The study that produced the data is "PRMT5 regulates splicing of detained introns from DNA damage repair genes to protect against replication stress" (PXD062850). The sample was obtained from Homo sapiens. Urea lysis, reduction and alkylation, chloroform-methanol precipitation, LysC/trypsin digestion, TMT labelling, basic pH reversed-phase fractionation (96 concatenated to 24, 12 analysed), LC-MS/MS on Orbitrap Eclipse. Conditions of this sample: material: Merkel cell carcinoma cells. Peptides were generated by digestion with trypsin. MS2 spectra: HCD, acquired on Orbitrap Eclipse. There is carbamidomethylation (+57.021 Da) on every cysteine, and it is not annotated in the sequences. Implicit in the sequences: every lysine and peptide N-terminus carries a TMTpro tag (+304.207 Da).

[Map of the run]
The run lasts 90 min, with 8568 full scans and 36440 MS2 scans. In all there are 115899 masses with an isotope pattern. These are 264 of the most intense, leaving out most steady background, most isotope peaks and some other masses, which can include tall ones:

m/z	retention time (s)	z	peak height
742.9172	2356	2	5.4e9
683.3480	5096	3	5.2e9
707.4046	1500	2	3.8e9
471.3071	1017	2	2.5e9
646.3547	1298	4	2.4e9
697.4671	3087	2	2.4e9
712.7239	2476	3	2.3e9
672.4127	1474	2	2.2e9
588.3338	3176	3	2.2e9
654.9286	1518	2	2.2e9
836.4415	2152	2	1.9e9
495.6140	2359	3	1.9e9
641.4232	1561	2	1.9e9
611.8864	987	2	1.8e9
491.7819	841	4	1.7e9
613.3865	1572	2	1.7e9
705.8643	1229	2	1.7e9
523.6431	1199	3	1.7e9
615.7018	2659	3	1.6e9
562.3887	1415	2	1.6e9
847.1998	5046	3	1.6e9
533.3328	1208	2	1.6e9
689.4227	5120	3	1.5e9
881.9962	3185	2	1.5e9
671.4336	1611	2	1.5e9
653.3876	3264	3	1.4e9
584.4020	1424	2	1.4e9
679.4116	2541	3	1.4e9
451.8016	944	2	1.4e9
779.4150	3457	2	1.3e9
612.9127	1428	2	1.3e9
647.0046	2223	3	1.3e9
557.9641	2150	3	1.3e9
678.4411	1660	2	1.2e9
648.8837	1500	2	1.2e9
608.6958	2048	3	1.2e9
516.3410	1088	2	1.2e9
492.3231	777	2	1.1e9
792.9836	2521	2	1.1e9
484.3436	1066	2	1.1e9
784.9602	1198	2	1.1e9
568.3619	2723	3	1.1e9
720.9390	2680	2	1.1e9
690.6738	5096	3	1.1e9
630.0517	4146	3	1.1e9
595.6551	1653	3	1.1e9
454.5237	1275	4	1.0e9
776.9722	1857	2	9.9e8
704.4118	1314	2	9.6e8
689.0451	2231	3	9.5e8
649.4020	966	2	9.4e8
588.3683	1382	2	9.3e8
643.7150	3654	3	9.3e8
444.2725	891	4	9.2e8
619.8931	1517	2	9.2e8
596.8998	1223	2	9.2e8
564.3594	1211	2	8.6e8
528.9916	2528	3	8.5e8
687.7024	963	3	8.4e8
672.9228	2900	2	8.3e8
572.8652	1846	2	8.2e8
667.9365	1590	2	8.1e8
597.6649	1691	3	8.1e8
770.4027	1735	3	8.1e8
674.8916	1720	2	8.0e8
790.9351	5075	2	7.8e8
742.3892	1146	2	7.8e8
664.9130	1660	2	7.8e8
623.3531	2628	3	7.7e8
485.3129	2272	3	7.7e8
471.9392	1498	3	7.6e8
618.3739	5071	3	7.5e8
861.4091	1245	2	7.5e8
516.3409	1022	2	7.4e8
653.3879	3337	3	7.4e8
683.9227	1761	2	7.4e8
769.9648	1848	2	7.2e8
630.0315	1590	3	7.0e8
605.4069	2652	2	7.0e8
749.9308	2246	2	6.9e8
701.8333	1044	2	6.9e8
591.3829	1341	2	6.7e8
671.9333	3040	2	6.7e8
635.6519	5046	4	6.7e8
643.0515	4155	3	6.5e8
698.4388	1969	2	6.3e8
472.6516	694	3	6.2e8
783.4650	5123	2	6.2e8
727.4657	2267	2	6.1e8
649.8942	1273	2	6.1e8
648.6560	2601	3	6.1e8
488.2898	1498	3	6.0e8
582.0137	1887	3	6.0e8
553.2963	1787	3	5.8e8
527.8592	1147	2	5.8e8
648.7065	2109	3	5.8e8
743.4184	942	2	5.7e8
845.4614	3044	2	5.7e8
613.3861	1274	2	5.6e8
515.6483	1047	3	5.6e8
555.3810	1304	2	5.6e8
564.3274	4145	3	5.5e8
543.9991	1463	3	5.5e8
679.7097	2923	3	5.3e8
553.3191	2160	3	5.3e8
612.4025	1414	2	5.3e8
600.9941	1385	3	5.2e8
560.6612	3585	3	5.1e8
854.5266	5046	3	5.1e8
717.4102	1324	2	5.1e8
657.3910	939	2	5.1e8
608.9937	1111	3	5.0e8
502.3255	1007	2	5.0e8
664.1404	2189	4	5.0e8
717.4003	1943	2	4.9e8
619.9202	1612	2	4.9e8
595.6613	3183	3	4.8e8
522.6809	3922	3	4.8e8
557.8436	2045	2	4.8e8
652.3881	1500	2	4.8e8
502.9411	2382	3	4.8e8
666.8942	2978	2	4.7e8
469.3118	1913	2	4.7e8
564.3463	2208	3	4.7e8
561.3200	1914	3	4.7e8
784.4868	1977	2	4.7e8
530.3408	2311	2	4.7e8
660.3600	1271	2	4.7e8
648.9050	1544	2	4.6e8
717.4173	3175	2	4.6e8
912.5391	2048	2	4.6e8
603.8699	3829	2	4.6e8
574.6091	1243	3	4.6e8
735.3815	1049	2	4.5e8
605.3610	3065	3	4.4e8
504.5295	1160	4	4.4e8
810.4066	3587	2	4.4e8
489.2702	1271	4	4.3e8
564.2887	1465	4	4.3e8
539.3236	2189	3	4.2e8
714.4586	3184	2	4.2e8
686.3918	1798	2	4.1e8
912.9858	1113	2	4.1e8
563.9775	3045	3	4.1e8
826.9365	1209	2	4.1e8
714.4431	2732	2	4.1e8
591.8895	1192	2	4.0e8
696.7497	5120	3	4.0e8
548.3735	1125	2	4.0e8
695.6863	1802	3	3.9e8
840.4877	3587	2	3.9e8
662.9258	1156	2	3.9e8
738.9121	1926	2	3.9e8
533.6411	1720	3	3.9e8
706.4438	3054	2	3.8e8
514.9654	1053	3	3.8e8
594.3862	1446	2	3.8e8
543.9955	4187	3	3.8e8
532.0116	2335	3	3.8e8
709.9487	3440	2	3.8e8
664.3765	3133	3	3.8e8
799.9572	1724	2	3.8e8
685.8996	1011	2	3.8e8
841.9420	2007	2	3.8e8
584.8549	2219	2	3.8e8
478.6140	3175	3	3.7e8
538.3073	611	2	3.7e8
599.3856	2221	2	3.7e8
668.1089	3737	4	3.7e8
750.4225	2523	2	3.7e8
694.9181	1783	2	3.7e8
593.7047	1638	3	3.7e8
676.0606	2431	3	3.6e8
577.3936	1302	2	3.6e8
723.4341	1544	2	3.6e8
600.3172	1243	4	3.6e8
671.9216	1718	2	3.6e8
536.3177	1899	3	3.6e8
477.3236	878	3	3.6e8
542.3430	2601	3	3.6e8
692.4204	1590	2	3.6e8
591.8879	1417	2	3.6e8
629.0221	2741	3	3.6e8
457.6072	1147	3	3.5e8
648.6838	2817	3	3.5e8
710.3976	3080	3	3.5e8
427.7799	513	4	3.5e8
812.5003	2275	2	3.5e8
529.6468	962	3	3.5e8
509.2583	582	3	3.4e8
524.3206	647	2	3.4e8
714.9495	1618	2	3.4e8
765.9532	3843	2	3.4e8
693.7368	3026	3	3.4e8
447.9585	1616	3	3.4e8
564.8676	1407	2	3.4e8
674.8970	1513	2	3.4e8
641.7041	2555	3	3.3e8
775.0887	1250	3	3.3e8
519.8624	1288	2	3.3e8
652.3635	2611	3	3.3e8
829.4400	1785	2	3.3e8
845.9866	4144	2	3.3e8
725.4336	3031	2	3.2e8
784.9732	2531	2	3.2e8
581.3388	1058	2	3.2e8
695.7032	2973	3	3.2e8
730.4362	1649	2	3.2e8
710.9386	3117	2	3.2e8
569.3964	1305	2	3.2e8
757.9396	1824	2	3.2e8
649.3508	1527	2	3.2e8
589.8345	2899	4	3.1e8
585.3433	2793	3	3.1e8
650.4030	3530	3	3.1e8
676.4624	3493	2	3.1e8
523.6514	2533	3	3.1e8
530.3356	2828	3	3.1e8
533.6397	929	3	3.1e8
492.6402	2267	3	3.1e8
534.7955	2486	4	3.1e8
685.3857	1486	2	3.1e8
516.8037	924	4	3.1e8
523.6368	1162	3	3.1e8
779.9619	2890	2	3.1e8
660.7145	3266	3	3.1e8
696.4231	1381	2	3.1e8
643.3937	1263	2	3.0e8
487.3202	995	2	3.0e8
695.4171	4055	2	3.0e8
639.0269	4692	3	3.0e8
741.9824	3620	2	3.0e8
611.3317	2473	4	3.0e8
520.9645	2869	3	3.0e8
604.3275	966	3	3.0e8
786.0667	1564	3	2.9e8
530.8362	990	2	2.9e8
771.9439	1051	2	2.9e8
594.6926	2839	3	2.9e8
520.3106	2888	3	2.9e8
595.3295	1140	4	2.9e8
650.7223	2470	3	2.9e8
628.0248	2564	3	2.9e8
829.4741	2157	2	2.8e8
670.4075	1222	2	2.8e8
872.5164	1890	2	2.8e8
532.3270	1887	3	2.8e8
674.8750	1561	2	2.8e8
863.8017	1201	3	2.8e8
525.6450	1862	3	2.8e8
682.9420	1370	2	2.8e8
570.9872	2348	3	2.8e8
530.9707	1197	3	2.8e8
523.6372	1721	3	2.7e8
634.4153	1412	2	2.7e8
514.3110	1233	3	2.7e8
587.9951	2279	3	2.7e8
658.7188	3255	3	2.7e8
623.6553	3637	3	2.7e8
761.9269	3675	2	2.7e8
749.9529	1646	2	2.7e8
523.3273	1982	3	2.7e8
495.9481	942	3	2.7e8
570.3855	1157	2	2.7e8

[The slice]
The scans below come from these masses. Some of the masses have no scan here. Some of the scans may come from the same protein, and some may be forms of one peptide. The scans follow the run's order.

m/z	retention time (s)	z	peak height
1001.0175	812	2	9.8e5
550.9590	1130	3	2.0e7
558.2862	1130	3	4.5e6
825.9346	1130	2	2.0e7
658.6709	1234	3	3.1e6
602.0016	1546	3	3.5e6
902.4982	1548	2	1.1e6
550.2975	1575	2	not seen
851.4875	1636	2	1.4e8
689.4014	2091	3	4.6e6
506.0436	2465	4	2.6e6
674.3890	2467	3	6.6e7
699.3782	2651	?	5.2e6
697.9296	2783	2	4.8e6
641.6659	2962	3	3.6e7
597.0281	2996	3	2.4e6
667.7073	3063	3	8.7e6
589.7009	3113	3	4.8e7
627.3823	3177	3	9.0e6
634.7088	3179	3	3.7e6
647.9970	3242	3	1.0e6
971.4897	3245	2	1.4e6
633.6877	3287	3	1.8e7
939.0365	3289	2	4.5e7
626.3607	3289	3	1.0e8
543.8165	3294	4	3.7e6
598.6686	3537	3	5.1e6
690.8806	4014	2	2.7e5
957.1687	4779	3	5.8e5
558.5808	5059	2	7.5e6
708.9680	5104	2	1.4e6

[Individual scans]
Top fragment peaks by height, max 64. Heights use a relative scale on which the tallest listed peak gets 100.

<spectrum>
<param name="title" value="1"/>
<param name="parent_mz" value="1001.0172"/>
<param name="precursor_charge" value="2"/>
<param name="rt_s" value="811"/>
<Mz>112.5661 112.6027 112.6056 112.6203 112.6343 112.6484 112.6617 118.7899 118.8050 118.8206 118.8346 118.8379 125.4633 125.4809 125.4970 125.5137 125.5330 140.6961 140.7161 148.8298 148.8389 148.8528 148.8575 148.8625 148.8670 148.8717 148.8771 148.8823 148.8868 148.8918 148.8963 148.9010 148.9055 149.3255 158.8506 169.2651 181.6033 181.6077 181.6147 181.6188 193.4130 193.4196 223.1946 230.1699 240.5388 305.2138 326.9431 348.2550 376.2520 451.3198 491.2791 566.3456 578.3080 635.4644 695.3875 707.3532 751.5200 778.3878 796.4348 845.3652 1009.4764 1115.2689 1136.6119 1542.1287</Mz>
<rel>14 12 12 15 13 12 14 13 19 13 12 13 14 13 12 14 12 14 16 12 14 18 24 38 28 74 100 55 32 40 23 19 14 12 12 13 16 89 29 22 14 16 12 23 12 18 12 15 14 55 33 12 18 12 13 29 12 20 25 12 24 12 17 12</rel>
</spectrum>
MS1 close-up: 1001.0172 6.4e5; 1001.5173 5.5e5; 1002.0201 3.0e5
Possible identities:
  ADSEASSGPVTEDK, probability 99%
From: SLIT-ROBO Rho GTPase-activating protein 1 (SRGAP1, Q7Z6B7)
Fragment ions:
451.3198 y1
491.2791 b2
707.3532 b4
796.4348 y4
1009.4764 b8
778.3878 b5
578.3080 b3
305.2138 intact tag
1136.6119 y8
348.2550 a1
376.2520 b1
695.3875 y3
566.3456 y2

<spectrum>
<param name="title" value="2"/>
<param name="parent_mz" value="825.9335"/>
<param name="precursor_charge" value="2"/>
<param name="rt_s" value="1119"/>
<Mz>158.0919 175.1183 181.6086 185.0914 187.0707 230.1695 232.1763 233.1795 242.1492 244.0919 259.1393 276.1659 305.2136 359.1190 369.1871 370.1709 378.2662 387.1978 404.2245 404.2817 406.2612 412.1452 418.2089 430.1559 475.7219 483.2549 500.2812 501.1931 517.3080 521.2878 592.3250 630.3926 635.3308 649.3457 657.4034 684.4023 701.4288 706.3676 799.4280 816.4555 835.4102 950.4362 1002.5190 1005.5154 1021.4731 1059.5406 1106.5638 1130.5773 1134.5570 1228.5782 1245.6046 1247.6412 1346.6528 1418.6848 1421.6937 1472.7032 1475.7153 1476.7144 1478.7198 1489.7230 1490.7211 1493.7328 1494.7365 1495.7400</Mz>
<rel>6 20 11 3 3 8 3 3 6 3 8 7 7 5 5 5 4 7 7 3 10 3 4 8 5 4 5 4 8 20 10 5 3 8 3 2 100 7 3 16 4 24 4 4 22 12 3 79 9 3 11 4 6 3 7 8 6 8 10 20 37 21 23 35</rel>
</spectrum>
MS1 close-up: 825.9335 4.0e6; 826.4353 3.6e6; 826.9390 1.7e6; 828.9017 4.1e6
Possible identities:
  TDAGGEDAILQTR, probability 99%
From: Ubiquitin-like-conjugating enzyme ATG3 (ATG3, Q9NT62)
Fragment ions:
701.4288 y6
1130.5773 y11
950.4362 b7
1021.4731 b8
175.1183 y1
521.2878 b2
816.4555 y7
1059.5406 y10
1245.6046 y12
406.2612 b1
592.3250 b3
1134.5570 b9
517.3080 y4
649.3457 b4
259.1393 y2-NH3
706.3676 b5
276.1659 y2
404.2245 y3
305.2136 intact tag
387.1978 y3-NH3
158.0919 y1-NH3
242.1492 int LQ
500.2812 y4-NH3
630.3926 y5
359.1190 int GGED
378.2662 a1
1002.5190 y9
835.4102 b6
1247.6412 b10
799.4280 y7-NH3
187.0707 int DA
1228.5782 y12-NH3
1106.5638 a9
244.0919 int DAG
684.4023 y6-NH3

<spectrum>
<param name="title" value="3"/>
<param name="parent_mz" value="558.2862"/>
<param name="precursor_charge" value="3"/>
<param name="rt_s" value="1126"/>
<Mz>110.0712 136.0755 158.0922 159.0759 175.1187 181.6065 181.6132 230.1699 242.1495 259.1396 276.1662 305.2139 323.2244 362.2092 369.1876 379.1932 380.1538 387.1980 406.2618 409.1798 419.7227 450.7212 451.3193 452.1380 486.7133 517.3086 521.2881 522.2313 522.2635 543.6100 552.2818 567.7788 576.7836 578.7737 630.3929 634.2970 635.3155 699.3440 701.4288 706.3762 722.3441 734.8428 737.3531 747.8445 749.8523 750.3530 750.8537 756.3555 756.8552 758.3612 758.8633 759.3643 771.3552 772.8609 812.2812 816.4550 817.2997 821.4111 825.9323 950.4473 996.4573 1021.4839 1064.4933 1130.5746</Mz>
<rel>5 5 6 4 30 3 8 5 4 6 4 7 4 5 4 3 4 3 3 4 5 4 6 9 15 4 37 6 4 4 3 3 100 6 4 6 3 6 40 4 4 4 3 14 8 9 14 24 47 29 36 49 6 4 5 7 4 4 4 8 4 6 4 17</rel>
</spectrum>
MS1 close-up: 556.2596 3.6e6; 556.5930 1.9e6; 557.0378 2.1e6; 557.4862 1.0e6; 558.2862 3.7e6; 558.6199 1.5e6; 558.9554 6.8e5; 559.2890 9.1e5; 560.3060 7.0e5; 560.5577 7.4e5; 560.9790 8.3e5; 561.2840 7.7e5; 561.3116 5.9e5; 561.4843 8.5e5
Relative to scan 2, the neutral mass is about 21.98 Da heavier. The peaks in common include scan 2's b1, b2, y1, y2, y4, y5, y6 and y7.
Possible identities:
  TDAGGEDAILQTR + a sodium ion in place of a proton (+21.982 Da) (site open), probability 90%
From: Ubiquitin-like-conjugating enzyme ATG3 (ATG3, Q9NT62)
Fragment ions:
576.7836 y11^2+
701.4288 y6
521.2881 b2
175.1187 y1
950.4473 y8-NH3
816.4550 y7
305.2139 intact tag
259.1396 y2-NH3
634.2970 y12^2+
158.0922 y1-NH3
517.3086 y4
1064.4933 y10-NH3
630.3929 y5
276.1662 y2
406.2618 b1
387.1980 y3-NH3
552.2818 precursor-H2O^3+
567.7788 y11-H2O^2+

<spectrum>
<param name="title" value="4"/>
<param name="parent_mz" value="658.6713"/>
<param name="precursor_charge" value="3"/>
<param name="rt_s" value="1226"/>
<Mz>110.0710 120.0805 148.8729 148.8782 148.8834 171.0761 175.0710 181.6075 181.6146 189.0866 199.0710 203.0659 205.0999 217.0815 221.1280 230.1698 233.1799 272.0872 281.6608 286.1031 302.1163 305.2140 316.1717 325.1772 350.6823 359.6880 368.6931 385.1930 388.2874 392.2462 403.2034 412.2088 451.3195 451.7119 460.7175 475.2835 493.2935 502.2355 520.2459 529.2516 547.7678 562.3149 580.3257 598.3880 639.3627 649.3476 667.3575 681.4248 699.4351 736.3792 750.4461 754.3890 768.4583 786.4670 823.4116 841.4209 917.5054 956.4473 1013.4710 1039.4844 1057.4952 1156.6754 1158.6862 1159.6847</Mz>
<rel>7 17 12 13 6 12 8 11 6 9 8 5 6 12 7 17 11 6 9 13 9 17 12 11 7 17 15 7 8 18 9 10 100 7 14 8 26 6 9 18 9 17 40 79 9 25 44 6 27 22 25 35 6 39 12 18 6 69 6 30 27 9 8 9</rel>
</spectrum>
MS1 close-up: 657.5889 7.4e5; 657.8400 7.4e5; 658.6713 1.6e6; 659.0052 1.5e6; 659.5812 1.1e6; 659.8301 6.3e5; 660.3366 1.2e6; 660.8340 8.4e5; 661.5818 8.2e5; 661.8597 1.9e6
Possible identities:
  STSSSSDTMSTFK, probability 99%
From: SLIT-ROBO Rho GTPase-activating protein 1 (SRGAP1, Q7Z6B7)
Fragment ions:
451.3195 y1
598.3880 y2
956.4473 b7
667.3575 b4
580.3257 b3
786.4670 y4
754.3890 b5
1039.4844 b8-H2O
1057.4952 b8
699.4351 y3
493.2935 b2
649.3476 b4-H2O
736.3792 b5-H2O
841.4209 b6
392.2462 b1
305.2140 intact tag
562.3149 b3-H2O
120.0805 Imm-F
217.0815 int DT
823.4116 b6-H2O
171.0761 int TS-H2O
189.0866 int TS
639.3627 a4
199.0710 int DT-H2O
175.0710 int SS
475.2835 b2-H2O
917.5054 y5
768.4583 y4-H2O
681.4248 y3-H2O
203.0659 int SD

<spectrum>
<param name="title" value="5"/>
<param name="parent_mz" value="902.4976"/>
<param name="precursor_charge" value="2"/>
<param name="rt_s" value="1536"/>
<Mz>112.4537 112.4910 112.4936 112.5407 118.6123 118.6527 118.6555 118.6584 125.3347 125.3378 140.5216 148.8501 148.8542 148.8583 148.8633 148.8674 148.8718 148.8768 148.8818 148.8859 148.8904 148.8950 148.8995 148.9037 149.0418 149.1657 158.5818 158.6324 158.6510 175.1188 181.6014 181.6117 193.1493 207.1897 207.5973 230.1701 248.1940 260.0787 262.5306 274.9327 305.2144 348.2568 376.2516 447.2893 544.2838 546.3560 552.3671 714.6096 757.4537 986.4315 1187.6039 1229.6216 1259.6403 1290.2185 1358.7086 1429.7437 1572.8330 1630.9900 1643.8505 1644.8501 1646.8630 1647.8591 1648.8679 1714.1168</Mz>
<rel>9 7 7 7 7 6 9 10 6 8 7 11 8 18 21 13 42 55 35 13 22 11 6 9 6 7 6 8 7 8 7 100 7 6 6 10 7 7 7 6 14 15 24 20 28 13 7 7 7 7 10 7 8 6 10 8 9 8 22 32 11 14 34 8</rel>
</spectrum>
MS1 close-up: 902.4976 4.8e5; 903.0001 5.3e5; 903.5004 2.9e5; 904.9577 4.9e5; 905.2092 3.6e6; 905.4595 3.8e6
Possible identities:
  AAVAASVGLSEGPAGSR, probability 90%
From: Threonylcarbamoyl-AMP synthase (YRDC, Q86U90)
Fragment ions:
544.2838 y6
376.2516 b1
447.2893 b2
348.2568 a1
305.2144 intact tag
546.3560 b3
1187.6039 y13
175.1188 y1
757.4537 b6-H2O

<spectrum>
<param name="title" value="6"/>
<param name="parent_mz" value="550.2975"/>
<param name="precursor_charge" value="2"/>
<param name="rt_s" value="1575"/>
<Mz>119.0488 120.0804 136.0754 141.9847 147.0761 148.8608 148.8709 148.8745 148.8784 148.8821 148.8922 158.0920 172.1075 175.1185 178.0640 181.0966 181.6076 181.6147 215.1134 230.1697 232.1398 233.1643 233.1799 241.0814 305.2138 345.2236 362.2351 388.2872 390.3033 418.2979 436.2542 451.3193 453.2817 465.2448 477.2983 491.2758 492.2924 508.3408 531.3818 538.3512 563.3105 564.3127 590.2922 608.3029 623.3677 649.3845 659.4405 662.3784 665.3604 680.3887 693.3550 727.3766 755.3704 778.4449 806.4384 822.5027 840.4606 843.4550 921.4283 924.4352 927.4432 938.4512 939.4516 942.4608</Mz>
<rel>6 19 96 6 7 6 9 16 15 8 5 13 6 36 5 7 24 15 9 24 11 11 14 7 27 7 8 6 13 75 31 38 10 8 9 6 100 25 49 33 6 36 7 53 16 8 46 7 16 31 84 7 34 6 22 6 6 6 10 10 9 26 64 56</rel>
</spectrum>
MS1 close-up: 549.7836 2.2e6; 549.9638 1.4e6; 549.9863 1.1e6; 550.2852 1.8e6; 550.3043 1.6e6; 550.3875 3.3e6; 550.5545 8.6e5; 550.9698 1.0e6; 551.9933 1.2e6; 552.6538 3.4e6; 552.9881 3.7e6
Possible identities:
  GMDFIGR, probability 98%
From: Pyruvate dehydrogenase phosphatase regulatory subunit, mitochondrial (PDPR, Q8NCN5)
Fragment ions:
492.2924 y4
608.3029 b3
175.1185 y1
755.3704 b4
305.2138 intact tag
120.0804 Imm-F
158.0920 y1-NH3
232.1398 y2
215.1134 y2-NH3
362.2351 b1
727.3766 a4
590.2922 b3-H2O
345.2236 y3

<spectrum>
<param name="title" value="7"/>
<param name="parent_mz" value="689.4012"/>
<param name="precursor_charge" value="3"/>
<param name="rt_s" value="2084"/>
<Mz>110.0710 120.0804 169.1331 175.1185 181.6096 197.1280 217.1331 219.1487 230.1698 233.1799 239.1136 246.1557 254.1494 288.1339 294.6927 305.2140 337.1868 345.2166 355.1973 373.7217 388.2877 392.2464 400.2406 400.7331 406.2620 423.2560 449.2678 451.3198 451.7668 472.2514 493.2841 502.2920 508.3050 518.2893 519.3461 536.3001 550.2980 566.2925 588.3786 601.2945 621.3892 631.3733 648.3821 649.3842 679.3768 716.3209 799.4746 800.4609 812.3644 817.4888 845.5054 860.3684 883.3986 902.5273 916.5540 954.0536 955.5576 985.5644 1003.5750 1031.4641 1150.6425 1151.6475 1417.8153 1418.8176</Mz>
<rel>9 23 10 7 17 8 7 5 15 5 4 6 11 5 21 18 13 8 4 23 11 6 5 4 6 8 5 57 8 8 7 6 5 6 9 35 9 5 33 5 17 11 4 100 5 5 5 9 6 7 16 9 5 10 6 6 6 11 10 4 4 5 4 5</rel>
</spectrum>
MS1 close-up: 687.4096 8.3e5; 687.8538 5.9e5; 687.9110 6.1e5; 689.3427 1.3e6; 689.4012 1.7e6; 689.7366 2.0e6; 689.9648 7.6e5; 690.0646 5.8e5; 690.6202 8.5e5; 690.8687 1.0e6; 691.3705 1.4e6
Possible identities:
  SGSLPVGTFVQTHK, probability 99%
From: Transcription elongation factor A N-terminal and central domain-containing protein 2 (TCEANC2, Q96MN5)
Fragment ions:
649.3842 b4
451.3198 y1
536.3001 b3
588.3786 y2
120.0804 Imm-F
294.6927 y2^2+
305.2140 intact tag
621.3892 a4
845.5054 b6
254.1494 int PVG
631.3733 b4-H2O
985.5644 b8-H2O
1003.5750 b8
169.1331 int PV-CO
902.5273 b7
800.4609 y4-NH3
110.0710 Imm-H
345.2166 y3^2+
197.1280 int PV
817.4888 y4
518.2893 b3-H2O
392.2464 b1
916.5540 y5
400.2406 y4-H2O^2+
799.4746 y4-H2O
449.2678 b2
508.3050 a3
1418.8176 y10 13C
1151.6475 b9 13C
239.1136 int TH
355.1973 int GSLP
1417.8153 y10
400.7331 y4-NH3^2+
1150.6425 b9

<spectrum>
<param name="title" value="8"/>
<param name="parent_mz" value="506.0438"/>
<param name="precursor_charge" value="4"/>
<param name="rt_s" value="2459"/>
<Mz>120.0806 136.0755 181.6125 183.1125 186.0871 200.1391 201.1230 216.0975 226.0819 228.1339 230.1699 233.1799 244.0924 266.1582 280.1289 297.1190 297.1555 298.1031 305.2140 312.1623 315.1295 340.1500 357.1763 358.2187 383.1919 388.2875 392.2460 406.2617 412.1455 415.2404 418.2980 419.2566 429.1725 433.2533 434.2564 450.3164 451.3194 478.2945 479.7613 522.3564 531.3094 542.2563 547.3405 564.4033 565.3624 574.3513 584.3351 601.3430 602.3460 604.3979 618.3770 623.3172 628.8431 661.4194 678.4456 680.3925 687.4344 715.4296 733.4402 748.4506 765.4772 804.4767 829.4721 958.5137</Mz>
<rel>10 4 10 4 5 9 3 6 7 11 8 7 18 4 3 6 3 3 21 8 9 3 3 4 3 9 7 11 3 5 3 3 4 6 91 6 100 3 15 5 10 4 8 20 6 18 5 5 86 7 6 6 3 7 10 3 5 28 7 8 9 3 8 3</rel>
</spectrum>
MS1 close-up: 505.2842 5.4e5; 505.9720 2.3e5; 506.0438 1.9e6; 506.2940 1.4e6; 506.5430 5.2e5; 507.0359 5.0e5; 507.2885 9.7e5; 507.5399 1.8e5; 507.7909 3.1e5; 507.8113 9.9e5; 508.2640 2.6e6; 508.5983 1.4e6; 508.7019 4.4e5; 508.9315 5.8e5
Possible identities:
  EPALNEANLSNLK, probability 99%
From: Proteasome activator complex subunit 1 (PSME1, Q06323)
Fragment ions:
451.3194 y1
434.2564 b1
602.3460 b3
715.4296 b4
305.2140 intact tag
564.4033 y2
574.3513 a3
244.0924 int NE
228.1339 int LN
406.2617 a1
678.4456 y3
531.3094 b2
765.4772 y4
200.1391 int LN-CO
315.1295 int NEA
829.4721 b5
748.4506 y4-NH3
661.4194 y3-NH3
226.0819 int NE-H2O
216.0975 int NE-CO
297.1190 int NEA-H2O
584.3351 b3-H2O
687.4344 a4
186.0871 int AN
183.1125 int LS-H2O
429.1725 int NEAN
201.1230 int LS
958.5137 b6
357.1763 int LNE

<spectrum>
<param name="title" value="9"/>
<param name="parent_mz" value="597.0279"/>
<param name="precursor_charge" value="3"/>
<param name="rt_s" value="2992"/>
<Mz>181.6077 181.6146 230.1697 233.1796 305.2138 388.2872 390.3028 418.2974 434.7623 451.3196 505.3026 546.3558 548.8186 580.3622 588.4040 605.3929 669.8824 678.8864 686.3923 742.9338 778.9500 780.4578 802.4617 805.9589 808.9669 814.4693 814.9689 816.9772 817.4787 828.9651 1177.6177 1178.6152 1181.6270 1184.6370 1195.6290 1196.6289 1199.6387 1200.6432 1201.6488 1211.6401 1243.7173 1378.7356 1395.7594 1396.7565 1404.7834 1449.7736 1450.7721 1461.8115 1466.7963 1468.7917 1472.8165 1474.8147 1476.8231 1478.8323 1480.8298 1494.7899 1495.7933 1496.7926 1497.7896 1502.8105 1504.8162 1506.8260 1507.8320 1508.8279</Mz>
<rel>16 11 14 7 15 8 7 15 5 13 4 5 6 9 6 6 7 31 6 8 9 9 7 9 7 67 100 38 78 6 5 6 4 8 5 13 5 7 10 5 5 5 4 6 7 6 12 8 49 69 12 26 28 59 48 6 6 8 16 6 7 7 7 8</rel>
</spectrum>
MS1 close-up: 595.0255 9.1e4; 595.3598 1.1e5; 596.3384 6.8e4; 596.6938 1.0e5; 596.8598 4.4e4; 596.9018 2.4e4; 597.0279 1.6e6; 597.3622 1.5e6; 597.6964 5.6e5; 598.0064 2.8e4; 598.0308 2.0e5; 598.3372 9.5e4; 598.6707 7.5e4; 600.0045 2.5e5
Possible identities: unidentified

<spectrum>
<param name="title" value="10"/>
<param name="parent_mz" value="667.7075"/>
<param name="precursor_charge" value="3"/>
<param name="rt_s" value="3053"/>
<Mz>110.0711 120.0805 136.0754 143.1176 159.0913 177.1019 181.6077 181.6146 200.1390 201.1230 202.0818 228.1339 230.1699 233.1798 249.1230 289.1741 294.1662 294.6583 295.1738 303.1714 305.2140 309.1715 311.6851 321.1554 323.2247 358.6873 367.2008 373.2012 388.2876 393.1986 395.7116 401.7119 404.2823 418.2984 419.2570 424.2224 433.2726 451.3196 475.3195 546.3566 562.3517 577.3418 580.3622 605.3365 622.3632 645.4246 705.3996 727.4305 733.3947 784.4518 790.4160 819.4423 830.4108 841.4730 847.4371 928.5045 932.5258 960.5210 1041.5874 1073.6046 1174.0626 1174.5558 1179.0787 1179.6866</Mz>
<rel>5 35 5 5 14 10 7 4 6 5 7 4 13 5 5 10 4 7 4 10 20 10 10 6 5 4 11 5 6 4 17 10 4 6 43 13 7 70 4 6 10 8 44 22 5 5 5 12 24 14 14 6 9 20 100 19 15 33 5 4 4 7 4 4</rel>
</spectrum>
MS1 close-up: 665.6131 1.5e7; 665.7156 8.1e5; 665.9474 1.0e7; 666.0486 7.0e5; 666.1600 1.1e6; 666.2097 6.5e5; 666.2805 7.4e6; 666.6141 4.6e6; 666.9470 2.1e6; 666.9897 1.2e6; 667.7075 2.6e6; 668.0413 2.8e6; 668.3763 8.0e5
Possible identities:
  NWQGGILSGGFEK, probability 99%
From: Pyruvate dehydrogenase phosphatase regulatory subunit, mitochondrial (PDPR, Q8NCN5)
Fragment ions:
847.4371 b5
451.3196 y1
580.3622 y2
419.2570 b1
120.0805 Imm-F
960.5210 b6
733.3947 b3
605.3365 b2
841.4730 y5
305.2140 intact tag
928.5045 y6
932.5258 a6
159.0913 Imm-W
790.4160 b4
784.4518 y4
727.4305 y3
562.3517 y2-H2O
830.4108 b5-NH3
577.3418 a2
202.0818 int SGG
819.4423 a5
201.1230 int LS
1041.5874 y7
705.3996 a3
1073.6046 b7
228.1339 int GGI

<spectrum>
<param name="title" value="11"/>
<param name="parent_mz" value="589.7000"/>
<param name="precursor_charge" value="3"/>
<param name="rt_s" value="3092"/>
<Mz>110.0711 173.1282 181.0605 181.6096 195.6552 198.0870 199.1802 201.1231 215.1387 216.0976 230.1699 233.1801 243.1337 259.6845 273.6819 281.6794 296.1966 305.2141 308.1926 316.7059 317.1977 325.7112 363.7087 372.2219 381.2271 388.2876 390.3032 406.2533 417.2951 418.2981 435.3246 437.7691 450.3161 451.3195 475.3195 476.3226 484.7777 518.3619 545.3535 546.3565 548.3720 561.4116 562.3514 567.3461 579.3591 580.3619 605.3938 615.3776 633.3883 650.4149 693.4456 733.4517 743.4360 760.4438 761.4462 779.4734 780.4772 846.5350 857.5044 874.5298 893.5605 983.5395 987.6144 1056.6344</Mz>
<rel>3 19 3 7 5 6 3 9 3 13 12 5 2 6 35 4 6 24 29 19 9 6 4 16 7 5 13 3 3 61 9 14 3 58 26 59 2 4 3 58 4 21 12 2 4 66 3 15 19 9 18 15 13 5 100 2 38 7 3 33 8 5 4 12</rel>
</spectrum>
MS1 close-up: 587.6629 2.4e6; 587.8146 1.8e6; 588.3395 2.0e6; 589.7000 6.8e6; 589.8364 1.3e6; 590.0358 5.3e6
Possible identities:
  LQSQLLSLEK, probability 60%
  LQSQLLSIEK, probability 40%
From: Dynamin-2 (DNM2, P50570) (or a close relative)
Fragment ions, taking the likeliest candidate:
761.4462 b4
580.3619 y2
418.2981 b1
451.3195 y1
546.3565 b2
780.4772 y4
874.5298 b5
305.2141 intact tag
633.3883 b3
173.1282 int LS-CO
693.4456 y3
733.4517 a4
615.3776 b3-H2O
743.4360 b4-H2O
390.3032 a1
216.0976 int QS
1056.6344 b7-H2O
562.3514 y2-H2O
201.1231 int LS
893.5605 y5
846.5350 a5
198.0870 int QS-H2O
987.6144 b6
518.3619 a2
281.6794 y2-H2O^2+
215.1387 int LE-CO
605.3938 a3
857.5044 b5-NH3
243.1337 int LE

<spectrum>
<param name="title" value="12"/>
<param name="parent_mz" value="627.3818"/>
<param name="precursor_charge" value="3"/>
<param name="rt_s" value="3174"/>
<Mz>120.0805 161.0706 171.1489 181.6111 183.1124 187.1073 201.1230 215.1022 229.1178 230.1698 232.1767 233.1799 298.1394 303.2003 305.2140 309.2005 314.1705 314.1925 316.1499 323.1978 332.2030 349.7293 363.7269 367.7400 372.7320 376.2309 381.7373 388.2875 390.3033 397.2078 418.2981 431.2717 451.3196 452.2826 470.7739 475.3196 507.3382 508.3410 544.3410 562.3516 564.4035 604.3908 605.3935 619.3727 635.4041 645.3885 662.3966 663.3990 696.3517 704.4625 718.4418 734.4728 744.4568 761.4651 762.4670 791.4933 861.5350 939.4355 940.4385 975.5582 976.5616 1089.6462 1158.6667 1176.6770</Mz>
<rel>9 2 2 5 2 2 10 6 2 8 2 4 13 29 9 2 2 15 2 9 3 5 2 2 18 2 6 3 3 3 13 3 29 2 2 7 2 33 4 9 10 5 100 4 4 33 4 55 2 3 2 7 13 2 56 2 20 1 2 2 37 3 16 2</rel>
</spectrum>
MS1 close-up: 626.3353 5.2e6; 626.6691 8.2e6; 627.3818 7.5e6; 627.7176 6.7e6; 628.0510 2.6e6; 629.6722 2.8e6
Possible identities:
  LGSTVVDLSVPGK, probability 99%
From: Threonylcarbamoyl-AMP synthase (YRDC, Q86U90)
Fragment ions:
605.3935 y3
762.4670 b5
663.3990 b4
976.5616 b7
645.3885 b4-H2O
508.3410 y2
451.3196 y1
303.2003 y3^2+
861.5350 b6
1158.6667 b9-H2O
298.1394 int DLS-H2O
744.4568 b5-H2O
418.2981 b1
201.1230 int TV
305.2140 intact tag
562.3516 b3
475.3196 b2
734.4728 a5
215.1022 int VD
635.4041 a4
544.3410 b3-H2O
390.3033 a1
1089.6462 b8
704.4625 y4
314.1705 int VVD
187.1073 int SV
183.1124 int TV-H2O
791.4933 y5
1176.6770 b9
229.1178 int DL
316.1499 int DLS

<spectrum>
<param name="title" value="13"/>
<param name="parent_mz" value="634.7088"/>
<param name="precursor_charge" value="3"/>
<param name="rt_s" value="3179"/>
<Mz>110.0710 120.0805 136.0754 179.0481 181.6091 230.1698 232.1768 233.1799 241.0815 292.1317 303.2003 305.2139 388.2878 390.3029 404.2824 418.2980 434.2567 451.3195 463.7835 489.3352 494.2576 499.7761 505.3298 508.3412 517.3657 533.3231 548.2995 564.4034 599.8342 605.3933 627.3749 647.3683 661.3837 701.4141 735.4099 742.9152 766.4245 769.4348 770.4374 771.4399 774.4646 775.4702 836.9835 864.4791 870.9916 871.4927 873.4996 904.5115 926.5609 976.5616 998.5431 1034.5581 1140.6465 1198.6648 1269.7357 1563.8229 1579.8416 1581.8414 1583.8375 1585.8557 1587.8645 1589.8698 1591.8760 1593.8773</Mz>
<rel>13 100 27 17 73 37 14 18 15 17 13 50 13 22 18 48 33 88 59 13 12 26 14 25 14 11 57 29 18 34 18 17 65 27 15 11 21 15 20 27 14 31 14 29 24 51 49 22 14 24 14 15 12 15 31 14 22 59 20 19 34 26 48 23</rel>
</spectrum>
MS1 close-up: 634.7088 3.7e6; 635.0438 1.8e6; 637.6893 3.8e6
Possible identities: none found

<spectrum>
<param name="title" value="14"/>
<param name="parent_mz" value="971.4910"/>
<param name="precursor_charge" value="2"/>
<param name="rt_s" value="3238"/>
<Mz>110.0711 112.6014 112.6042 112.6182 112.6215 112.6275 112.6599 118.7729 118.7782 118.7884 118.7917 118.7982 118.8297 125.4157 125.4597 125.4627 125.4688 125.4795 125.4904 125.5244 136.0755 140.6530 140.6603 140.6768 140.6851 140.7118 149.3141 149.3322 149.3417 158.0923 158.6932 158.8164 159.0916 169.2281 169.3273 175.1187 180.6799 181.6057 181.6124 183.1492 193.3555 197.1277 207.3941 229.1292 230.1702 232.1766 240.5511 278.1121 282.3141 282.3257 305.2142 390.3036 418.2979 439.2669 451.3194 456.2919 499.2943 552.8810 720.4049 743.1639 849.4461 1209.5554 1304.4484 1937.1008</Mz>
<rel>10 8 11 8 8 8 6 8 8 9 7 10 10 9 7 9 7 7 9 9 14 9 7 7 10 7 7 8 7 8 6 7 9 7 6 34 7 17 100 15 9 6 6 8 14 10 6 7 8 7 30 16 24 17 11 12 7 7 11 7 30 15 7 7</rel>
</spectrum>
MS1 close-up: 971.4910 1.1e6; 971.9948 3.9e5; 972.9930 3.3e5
Possible identities:
  LWEGMGDETYPLAR, probability 90%
From: Diacylglycerol kinase epsilon (DGKE, P52429)
Fragment ions:
175.1187 y1
849.4461 y7
305.2142 intact tag
418.2979 b1
439.2669 y4-NH3
390.3036 a1
1209.5554 y11
136.0755 Imm-Y
456.2919 y4
720.4049 y6
159.0916 Imm-W
229.1292 y2-NH3
158.0923 y1-NH3

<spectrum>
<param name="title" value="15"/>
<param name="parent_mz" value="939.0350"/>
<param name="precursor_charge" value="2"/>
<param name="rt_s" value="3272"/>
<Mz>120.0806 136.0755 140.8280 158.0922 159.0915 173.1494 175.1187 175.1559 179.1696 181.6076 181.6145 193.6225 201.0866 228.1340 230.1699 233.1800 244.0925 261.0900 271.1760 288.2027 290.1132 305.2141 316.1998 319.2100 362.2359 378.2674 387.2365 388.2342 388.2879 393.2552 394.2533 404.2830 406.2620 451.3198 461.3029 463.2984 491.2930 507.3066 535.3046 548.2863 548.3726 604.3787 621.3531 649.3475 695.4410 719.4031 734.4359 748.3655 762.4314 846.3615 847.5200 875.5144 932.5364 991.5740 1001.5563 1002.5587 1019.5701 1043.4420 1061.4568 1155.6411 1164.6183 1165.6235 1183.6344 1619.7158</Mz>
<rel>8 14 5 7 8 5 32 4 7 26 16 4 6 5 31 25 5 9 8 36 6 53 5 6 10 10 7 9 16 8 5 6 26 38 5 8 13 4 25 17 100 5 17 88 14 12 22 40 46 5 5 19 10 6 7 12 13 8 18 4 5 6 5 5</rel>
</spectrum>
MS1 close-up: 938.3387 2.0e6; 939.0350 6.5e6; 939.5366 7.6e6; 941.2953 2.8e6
Possible identities:
  TENLLGSYFPK, probability 99%
From: Proteasome activator complex subunit 1 (PSME1, Q06323)
Fragment ions:
548.3726 y2
649.3475 b3
305.2141 intact tag
762.4314 b4
451.3198 y1
406.2620 b1
535.3046 b2
734.4359 a4
875.5144 b5
621.3531 a3
136.0755 Imm-Y
695.4410 y3
1019.5701 b7
1002.5587 y6
932.5364 b6
378.2674 a1
120.0806 Imm-F
1001.5563 b7-H2O
991.5740 a7
1165.6235 b8-H2O 13C
228.1340 int NL
847.5200 a5
244.0925 int EN
1164.6183 b8-H2O
507.3066 a2

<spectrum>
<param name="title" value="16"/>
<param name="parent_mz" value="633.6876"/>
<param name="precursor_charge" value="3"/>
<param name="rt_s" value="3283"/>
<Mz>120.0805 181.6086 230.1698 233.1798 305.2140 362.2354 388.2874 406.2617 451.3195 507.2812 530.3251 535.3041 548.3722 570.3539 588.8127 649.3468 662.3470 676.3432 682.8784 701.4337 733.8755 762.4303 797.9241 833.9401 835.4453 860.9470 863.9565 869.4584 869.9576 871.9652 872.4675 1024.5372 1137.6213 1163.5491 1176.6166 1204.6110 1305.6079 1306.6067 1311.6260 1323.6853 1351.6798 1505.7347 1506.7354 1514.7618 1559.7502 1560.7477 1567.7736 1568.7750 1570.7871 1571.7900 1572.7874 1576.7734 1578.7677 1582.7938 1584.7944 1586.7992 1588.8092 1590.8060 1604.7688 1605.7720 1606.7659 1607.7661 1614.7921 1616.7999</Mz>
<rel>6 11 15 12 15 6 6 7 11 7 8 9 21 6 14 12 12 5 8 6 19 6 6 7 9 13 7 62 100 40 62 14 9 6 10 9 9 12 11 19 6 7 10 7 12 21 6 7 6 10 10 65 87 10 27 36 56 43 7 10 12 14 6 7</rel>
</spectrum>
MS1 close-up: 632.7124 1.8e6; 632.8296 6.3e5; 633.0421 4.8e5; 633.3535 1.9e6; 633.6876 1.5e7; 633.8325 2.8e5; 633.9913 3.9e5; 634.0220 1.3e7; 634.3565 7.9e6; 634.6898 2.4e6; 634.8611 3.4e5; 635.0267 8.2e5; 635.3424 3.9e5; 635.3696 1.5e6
Possible identities: not identified

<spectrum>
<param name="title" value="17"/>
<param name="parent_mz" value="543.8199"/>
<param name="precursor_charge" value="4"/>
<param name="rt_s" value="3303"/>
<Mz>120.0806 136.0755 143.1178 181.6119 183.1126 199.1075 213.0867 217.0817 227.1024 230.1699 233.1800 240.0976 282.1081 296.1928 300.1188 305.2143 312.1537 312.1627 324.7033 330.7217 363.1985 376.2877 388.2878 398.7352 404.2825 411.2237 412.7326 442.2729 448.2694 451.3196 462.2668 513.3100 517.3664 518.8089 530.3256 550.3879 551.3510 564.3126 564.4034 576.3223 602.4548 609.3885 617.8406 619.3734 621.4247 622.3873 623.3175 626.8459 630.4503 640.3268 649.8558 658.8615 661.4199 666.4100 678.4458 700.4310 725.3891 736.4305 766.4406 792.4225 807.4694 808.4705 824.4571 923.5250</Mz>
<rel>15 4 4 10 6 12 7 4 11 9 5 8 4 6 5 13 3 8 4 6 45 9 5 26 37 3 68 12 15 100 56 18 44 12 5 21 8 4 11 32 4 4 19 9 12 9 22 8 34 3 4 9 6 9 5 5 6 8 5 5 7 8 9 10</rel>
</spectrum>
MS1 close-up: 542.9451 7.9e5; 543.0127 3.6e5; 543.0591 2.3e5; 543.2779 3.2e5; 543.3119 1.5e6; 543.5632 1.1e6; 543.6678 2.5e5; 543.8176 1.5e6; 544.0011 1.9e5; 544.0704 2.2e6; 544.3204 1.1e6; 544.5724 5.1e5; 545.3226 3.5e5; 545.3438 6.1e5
Possible identities:
  HAPDVVLDTLEQVK, probability 99%
From: SLIT-ROBO Rho GTPase-activating protein 1 (SRGAP1, Q7Z6B7)
Fragment ions:
451.3196 y1
412.7326 b5^2+
462.2668 b6^2+
363.1985 b4^2+
576.3223 b8^2+
550.3879 y2
617.8406 b9-H2O^2+
513.3100 b2
305.2143 intact tag
518.8089 b7^2+
442.2729 b1
923.5250 b6
824.4571 b5
626.8459 b9^2+
213.0867 int PD
725.3891 b4
661.4199 y3-NH3
678.4458 y3
217.0817 int DT
312.1537 int PDV
411.2237 int PDVV

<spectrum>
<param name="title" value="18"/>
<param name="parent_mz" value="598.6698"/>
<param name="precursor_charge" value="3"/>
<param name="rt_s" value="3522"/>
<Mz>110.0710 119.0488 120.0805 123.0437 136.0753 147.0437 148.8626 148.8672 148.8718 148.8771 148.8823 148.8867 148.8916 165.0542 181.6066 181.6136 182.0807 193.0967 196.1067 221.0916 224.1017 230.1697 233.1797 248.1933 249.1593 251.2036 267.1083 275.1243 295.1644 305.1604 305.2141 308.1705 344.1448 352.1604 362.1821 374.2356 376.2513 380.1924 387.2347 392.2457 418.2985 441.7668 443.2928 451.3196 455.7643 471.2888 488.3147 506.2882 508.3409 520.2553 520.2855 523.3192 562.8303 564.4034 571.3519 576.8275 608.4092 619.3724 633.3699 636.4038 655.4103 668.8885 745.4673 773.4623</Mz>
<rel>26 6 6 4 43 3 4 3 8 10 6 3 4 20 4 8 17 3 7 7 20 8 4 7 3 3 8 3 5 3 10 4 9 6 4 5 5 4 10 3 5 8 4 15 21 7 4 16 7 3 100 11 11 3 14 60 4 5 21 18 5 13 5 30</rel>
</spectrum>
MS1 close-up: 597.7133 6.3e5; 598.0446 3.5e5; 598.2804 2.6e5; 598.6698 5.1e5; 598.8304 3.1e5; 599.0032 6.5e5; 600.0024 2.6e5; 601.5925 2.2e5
Possible identities:
  AFIHHELLAYLY, probability 99%
From: Dynamin-2 (DNM2, P50570)
Fragment ions:
520.2855 b6^2+
576.8275 b7^2+
136.0753 Imm-Y
773.4623 b4
110.0710 Imm-H
455.7643 b5^2+
633.3699 b8^2+
636.4038 b3
182.0807 y1
668.8885 b9^2+
523.3192 b2
305.2141 intact tag
387.2347 b4^2+
267.1083 int HE
120.0805 Imm-F
376.2513 b1
295.1644 y2
745.4673 a4
380.1924 int HEL
608.4092 a3
362.1821 int HEL-H2O
275.1243 int HH

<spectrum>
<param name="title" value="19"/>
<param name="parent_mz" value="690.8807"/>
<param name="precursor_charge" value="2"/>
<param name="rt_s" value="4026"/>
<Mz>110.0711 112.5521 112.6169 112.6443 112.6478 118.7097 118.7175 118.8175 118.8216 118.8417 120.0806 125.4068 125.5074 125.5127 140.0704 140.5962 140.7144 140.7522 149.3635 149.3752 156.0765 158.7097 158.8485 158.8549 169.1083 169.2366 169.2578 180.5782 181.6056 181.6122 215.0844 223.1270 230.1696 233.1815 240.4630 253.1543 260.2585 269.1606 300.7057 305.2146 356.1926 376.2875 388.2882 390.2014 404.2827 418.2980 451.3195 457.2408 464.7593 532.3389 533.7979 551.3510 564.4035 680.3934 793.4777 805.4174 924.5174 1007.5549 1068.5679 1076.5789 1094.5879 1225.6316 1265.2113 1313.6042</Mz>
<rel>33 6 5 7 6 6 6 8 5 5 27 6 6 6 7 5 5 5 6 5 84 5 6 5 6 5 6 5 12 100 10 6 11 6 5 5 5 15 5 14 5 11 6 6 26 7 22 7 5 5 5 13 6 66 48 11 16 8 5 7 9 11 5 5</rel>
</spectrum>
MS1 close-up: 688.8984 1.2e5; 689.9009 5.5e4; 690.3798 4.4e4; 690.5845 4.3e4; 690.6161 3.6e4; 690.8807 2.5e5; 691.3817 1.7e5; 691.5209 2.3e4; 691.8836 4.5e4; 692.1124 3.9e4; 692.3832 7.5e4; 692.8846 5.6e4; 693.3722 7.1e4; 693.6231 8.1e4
Possible identities:
  VFELMTSLH, probability 99%
From: Proteasome activator complex subunit 1 (PSME1, Q06323)
Fragment ions:
156.0765 y1
680.3934 b3
793.4777 b4
110.0711 Imm-H
120.0806 Imm-F
404.2827 b1
924.5174 b5
269.1606 y2
305.2146 intact tag
551.3510 b2
376.2875 a1
1094.5879 b7-H2O
1007.5549 b6-H2O
457.2408 y4
390.2014 int FEL
356.1926 y3

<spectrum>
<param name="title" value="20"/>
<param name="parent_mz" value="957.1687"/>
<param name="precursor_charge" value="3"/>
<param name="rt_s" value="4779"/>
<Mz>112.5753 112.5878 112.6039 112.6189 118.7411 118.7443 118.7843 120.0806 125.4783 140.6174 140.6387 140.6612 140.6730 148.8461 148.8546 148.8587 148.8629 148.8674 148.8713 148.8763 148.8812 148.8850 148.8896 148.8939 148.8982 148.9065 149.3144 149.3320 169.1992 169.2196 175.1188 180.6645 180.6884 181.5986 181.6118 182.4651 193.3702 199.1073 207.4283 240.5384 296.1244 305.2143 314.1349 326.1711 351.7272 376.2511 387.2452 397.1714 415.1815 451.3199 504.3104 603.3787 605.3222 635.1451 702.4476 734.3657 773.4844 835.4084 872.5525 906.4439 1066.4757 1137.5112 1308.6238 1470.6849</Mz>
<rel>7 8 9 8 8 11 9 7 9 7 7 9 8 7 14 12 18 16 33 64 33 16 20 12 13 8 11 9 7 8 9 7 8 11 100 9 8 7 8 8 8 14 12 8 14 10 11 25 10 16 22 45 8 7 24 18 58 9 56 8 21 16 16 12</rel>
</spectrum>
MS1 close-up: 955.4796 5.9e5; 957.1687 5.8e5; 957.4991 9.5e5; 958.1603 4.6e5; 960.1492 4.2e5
Possible identities:
  AGAVVAVPTDTLYGLACAASCSAALR, probability 90%
From: Threonylcarbamoyl-AMP synthase (YRDC, Q86U90)
Fragment ions:
773.4844 b6
872.5525 b7
603.3787 b4
702.4476 b5
504.3104 b3
1066.4757 y10
1137.5112 y11
305.2143 intact tag
314.1349 int PTD
1470.6849 y14
415.1815 int PTDT
376.2511 b1
175.1188 y1
835.4084 y8
296.1244 int PTD-H2O
906.4439 y9

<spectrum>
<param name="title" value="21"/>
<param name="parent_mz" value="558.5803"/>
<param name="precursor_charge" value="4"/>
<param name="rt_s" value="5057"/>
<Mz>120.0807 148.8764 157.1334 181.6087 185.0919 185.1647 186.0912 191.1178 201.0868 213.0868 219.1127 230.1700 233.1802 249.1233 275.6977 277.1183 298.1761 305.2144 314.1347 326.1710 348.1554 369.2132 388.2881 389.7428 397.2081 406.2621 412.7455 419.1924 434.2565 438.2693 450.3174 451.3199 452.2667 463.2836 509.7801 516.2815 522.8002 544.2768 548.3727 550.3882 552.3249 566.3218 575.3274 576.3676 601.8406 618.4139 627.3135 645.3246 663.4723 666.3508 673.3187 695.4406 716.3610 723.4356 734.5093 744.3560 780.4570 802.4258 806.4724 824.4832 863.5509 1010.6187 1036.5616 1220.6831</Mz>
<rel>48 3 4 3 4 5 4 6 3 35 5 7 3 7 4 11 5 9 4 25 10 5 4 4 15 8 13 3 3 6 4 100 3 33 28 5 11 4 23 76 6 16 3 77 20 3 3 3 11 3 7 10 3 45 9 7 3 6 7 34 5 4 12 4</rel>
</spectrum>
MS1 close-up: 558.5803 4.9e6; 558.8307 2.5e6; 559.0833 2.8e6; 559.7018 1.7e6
Possible identities:
  TGLFTPDLAFEAIVK picked at isotope +1, probability 99%
From: Dynamin-2 (DNM2, P50570)
Fragment ions:
451.3199 y1
576.3676 b3
550.3882 y2
120.0807 Imm-F
723.4356 b4
213.0868 int PD
824.4832 b5
463.2836 b2
326.1710 int PDL
548.3727 a3
397.2081 int PDLA
1036.5616 b7
663.4723 y3
277.1183 int FE
695.4406 a4
348.1554 int AFE
734.5093 y4
305.2144 intact tag
406.2621 b1
249.1233 int FT
806.4724 b5-H2O
673.3187 int PDLAFE
191.1178 int AF-CO
863.5509 y5
219.1127 int AF
544.2768 int PDLAF
275.6977 y2^2+
314.1347 int TPD
185.0919 int PD-CO
1220.6831 b9
1010.6187 y6
419.1924 int AFEA
201.0868 int EA

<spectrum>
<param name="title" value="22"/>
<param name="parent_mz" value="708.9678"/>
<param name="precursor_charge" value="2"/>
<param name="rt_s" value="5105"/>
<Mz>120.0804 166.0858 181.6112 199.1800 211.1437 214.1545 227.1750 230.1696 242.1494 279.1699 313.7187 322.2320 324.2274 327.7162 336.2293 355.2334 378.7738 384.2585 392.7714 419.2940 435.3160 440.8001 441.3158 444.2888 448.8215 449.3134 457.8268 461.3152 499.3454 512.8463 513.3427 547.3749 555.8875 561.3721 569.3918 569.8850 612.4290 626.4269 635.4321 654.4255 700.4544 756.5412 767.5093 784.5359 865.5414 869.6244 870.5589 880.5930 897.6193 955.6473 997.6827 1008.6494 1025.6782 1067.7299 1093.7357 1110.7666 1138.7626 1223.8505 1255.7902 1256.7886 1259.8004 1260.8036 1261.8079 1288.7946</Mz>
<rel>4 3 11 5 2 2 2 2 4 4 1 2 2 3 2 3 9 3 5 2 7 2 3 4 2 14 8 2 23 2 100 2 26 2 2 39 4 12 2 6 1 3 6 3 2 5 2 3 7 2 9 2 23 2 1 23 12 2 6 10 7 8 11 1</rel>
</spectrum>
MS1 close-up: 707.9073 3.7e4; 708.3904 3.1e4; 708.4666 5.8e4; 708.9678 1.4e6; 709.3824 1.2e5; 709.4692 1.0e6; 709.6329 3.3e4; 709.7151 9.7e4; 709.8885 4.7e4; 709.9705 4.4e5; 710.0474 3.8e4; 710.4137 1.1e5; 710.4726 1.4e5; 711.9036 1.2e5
Possible identities:
  RPLILQLIF, probability 99%
From: Dynamin-2 (DNM2, P50570)
Fragment ions:
513.3427 b6^2+
569.8850 b7^2+
1110.7666 a7
1025.6782 b6
449.3134 b5^2+
626.4269 b8^2+
1138.7626 b7
997.6827 a6
897.6193 b5
767.5093 b4-NH3
654.4255 b3-NH3
199.1800 int LI-CO
869.6244 a5
392.7714 b4^2+
242.1494 int LQ
279.1699 y2
120.0804 Imm-F
166.0858 y1
355.2334 int ILQ
880.5930 b5-NH3
384.2585 b4-NH3^2+
756.5412 a4
784.5359 b4
214.1545 int LQ-CO
324.2274 int PLI
561.3721 b7-NH3^2+
227.1750 int LI
461.3152 b1
440.8001 b5-NH3^2+
211.1437 int PL
1008.6494 b6-NH3
700.4544 precursor-NH3^2+

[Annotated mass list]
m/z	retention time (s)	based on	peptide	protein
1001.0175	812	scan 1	ADSEASSGPVTEDK	SRGAP1
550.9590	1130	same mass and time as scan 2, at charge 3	TDAGGEDAILQTR	ATG3
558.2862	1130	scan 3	TDAGGEDAILQTR and a sodium ion in place of a proton (+21.982 Da), position not fixed by the fragments	ATG3
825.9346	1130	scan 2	TDAGGEDAILQTR	ATG3
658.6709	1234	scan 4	STSSSSDTMSTFK	SRGAP1
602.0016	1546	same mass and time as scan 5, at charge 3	AAVAASVGLSEGPAGSR	YRDC
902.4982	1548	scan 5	AAVAASVGLSEGPAGSR	YRDC
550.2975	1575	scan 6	GMDFIGR	PDPR
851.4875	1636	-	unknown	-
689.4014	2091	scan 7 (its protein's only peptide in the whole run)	SGSLPVGTFVQTHK	TCEANC2 (rests on one peptide)
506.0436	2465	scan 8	EPALNEANLSNLK	PSME1
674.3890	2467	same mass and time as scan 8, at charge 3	EPALNEANLSNLK	PSME1
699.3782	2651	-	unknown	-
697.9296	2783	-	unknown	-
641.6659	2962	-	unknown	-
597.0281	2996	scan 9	unknown	-
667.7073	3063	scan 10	NWQGGILSGGFEK	PDPR
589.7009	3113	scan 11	LQSQLLSLEK (I or L uncertain)	DNM2 (or a close relative)
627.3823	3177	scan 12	LGSTVVDLSVPGK	YRDC
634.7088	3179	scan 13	unknown	-
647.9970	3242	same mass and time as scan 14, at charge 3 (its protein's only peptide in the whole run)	LWEGMGDETYPLAR	DGKE (rests on one peptide)
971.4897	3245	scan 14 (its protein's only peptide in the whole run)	LWEGMGDETYPLAR	DGKE (rests on one peptide)
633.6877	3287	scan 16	unknown	-
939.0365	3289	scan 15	TENLLGSYFPK	PSME1
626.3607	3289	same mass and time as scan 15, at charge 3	TENLLGSYFPK	PSME1
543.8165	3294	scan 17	HAPDVVLDTLEQVK	SRGAP1
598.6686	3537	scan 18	AFIHHELLAYLY	DNM2
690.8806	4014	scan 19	VFELMTSLH	PSME1
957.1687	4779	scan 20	AGAVVAVPTDTLYGLACAASCSAALR	YRDC
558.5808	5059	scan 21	TGLFTPDLAFEAIVK picked at isotope +1	DNM2
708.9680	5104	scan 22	RPLILQLIF	DNM2

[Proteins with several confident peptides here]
- Scans 1, 4 and 17: 3 peptides of SLIT-ROBO Rho GTPase-activating protein 1 (SRGAP1, Q7Z6B7). These scans cover residues 814-827, 984-997 and 1027-1039 of its 1085 residues.
- Scans 5, 12 and 20: 3 peptides of Threonylcarbamoyl-AMP synthase (YRDC, Q86U90). These scans cover residues 12-28, 79-104 and 236-248 of its 279 residues.
- Scans 6 and 10: 2 peptides of Pyruvate dehydrogenase phosphatase regulatory subunit, mitochondrial (PDPR, Q8NCN5). These scans cover residues 295-307 and 746-752 of its 879 residues.
- Scans 8, 15 and 19: 3 peptides of Proteasome activator complex subunit 1 (PSME1, Q06323). These scans cover residues 25-35, 46-58 and 156-164 of its 249 residues.
- Scans 11, 18, 21 and 22: 4 peptides of Dynamin-2 (DNM2, P50570). These scans cover residues 67-75, 300-309, 400-414 and 689-700 of its 870 residues. 1 of the peptides could also come from a close relative.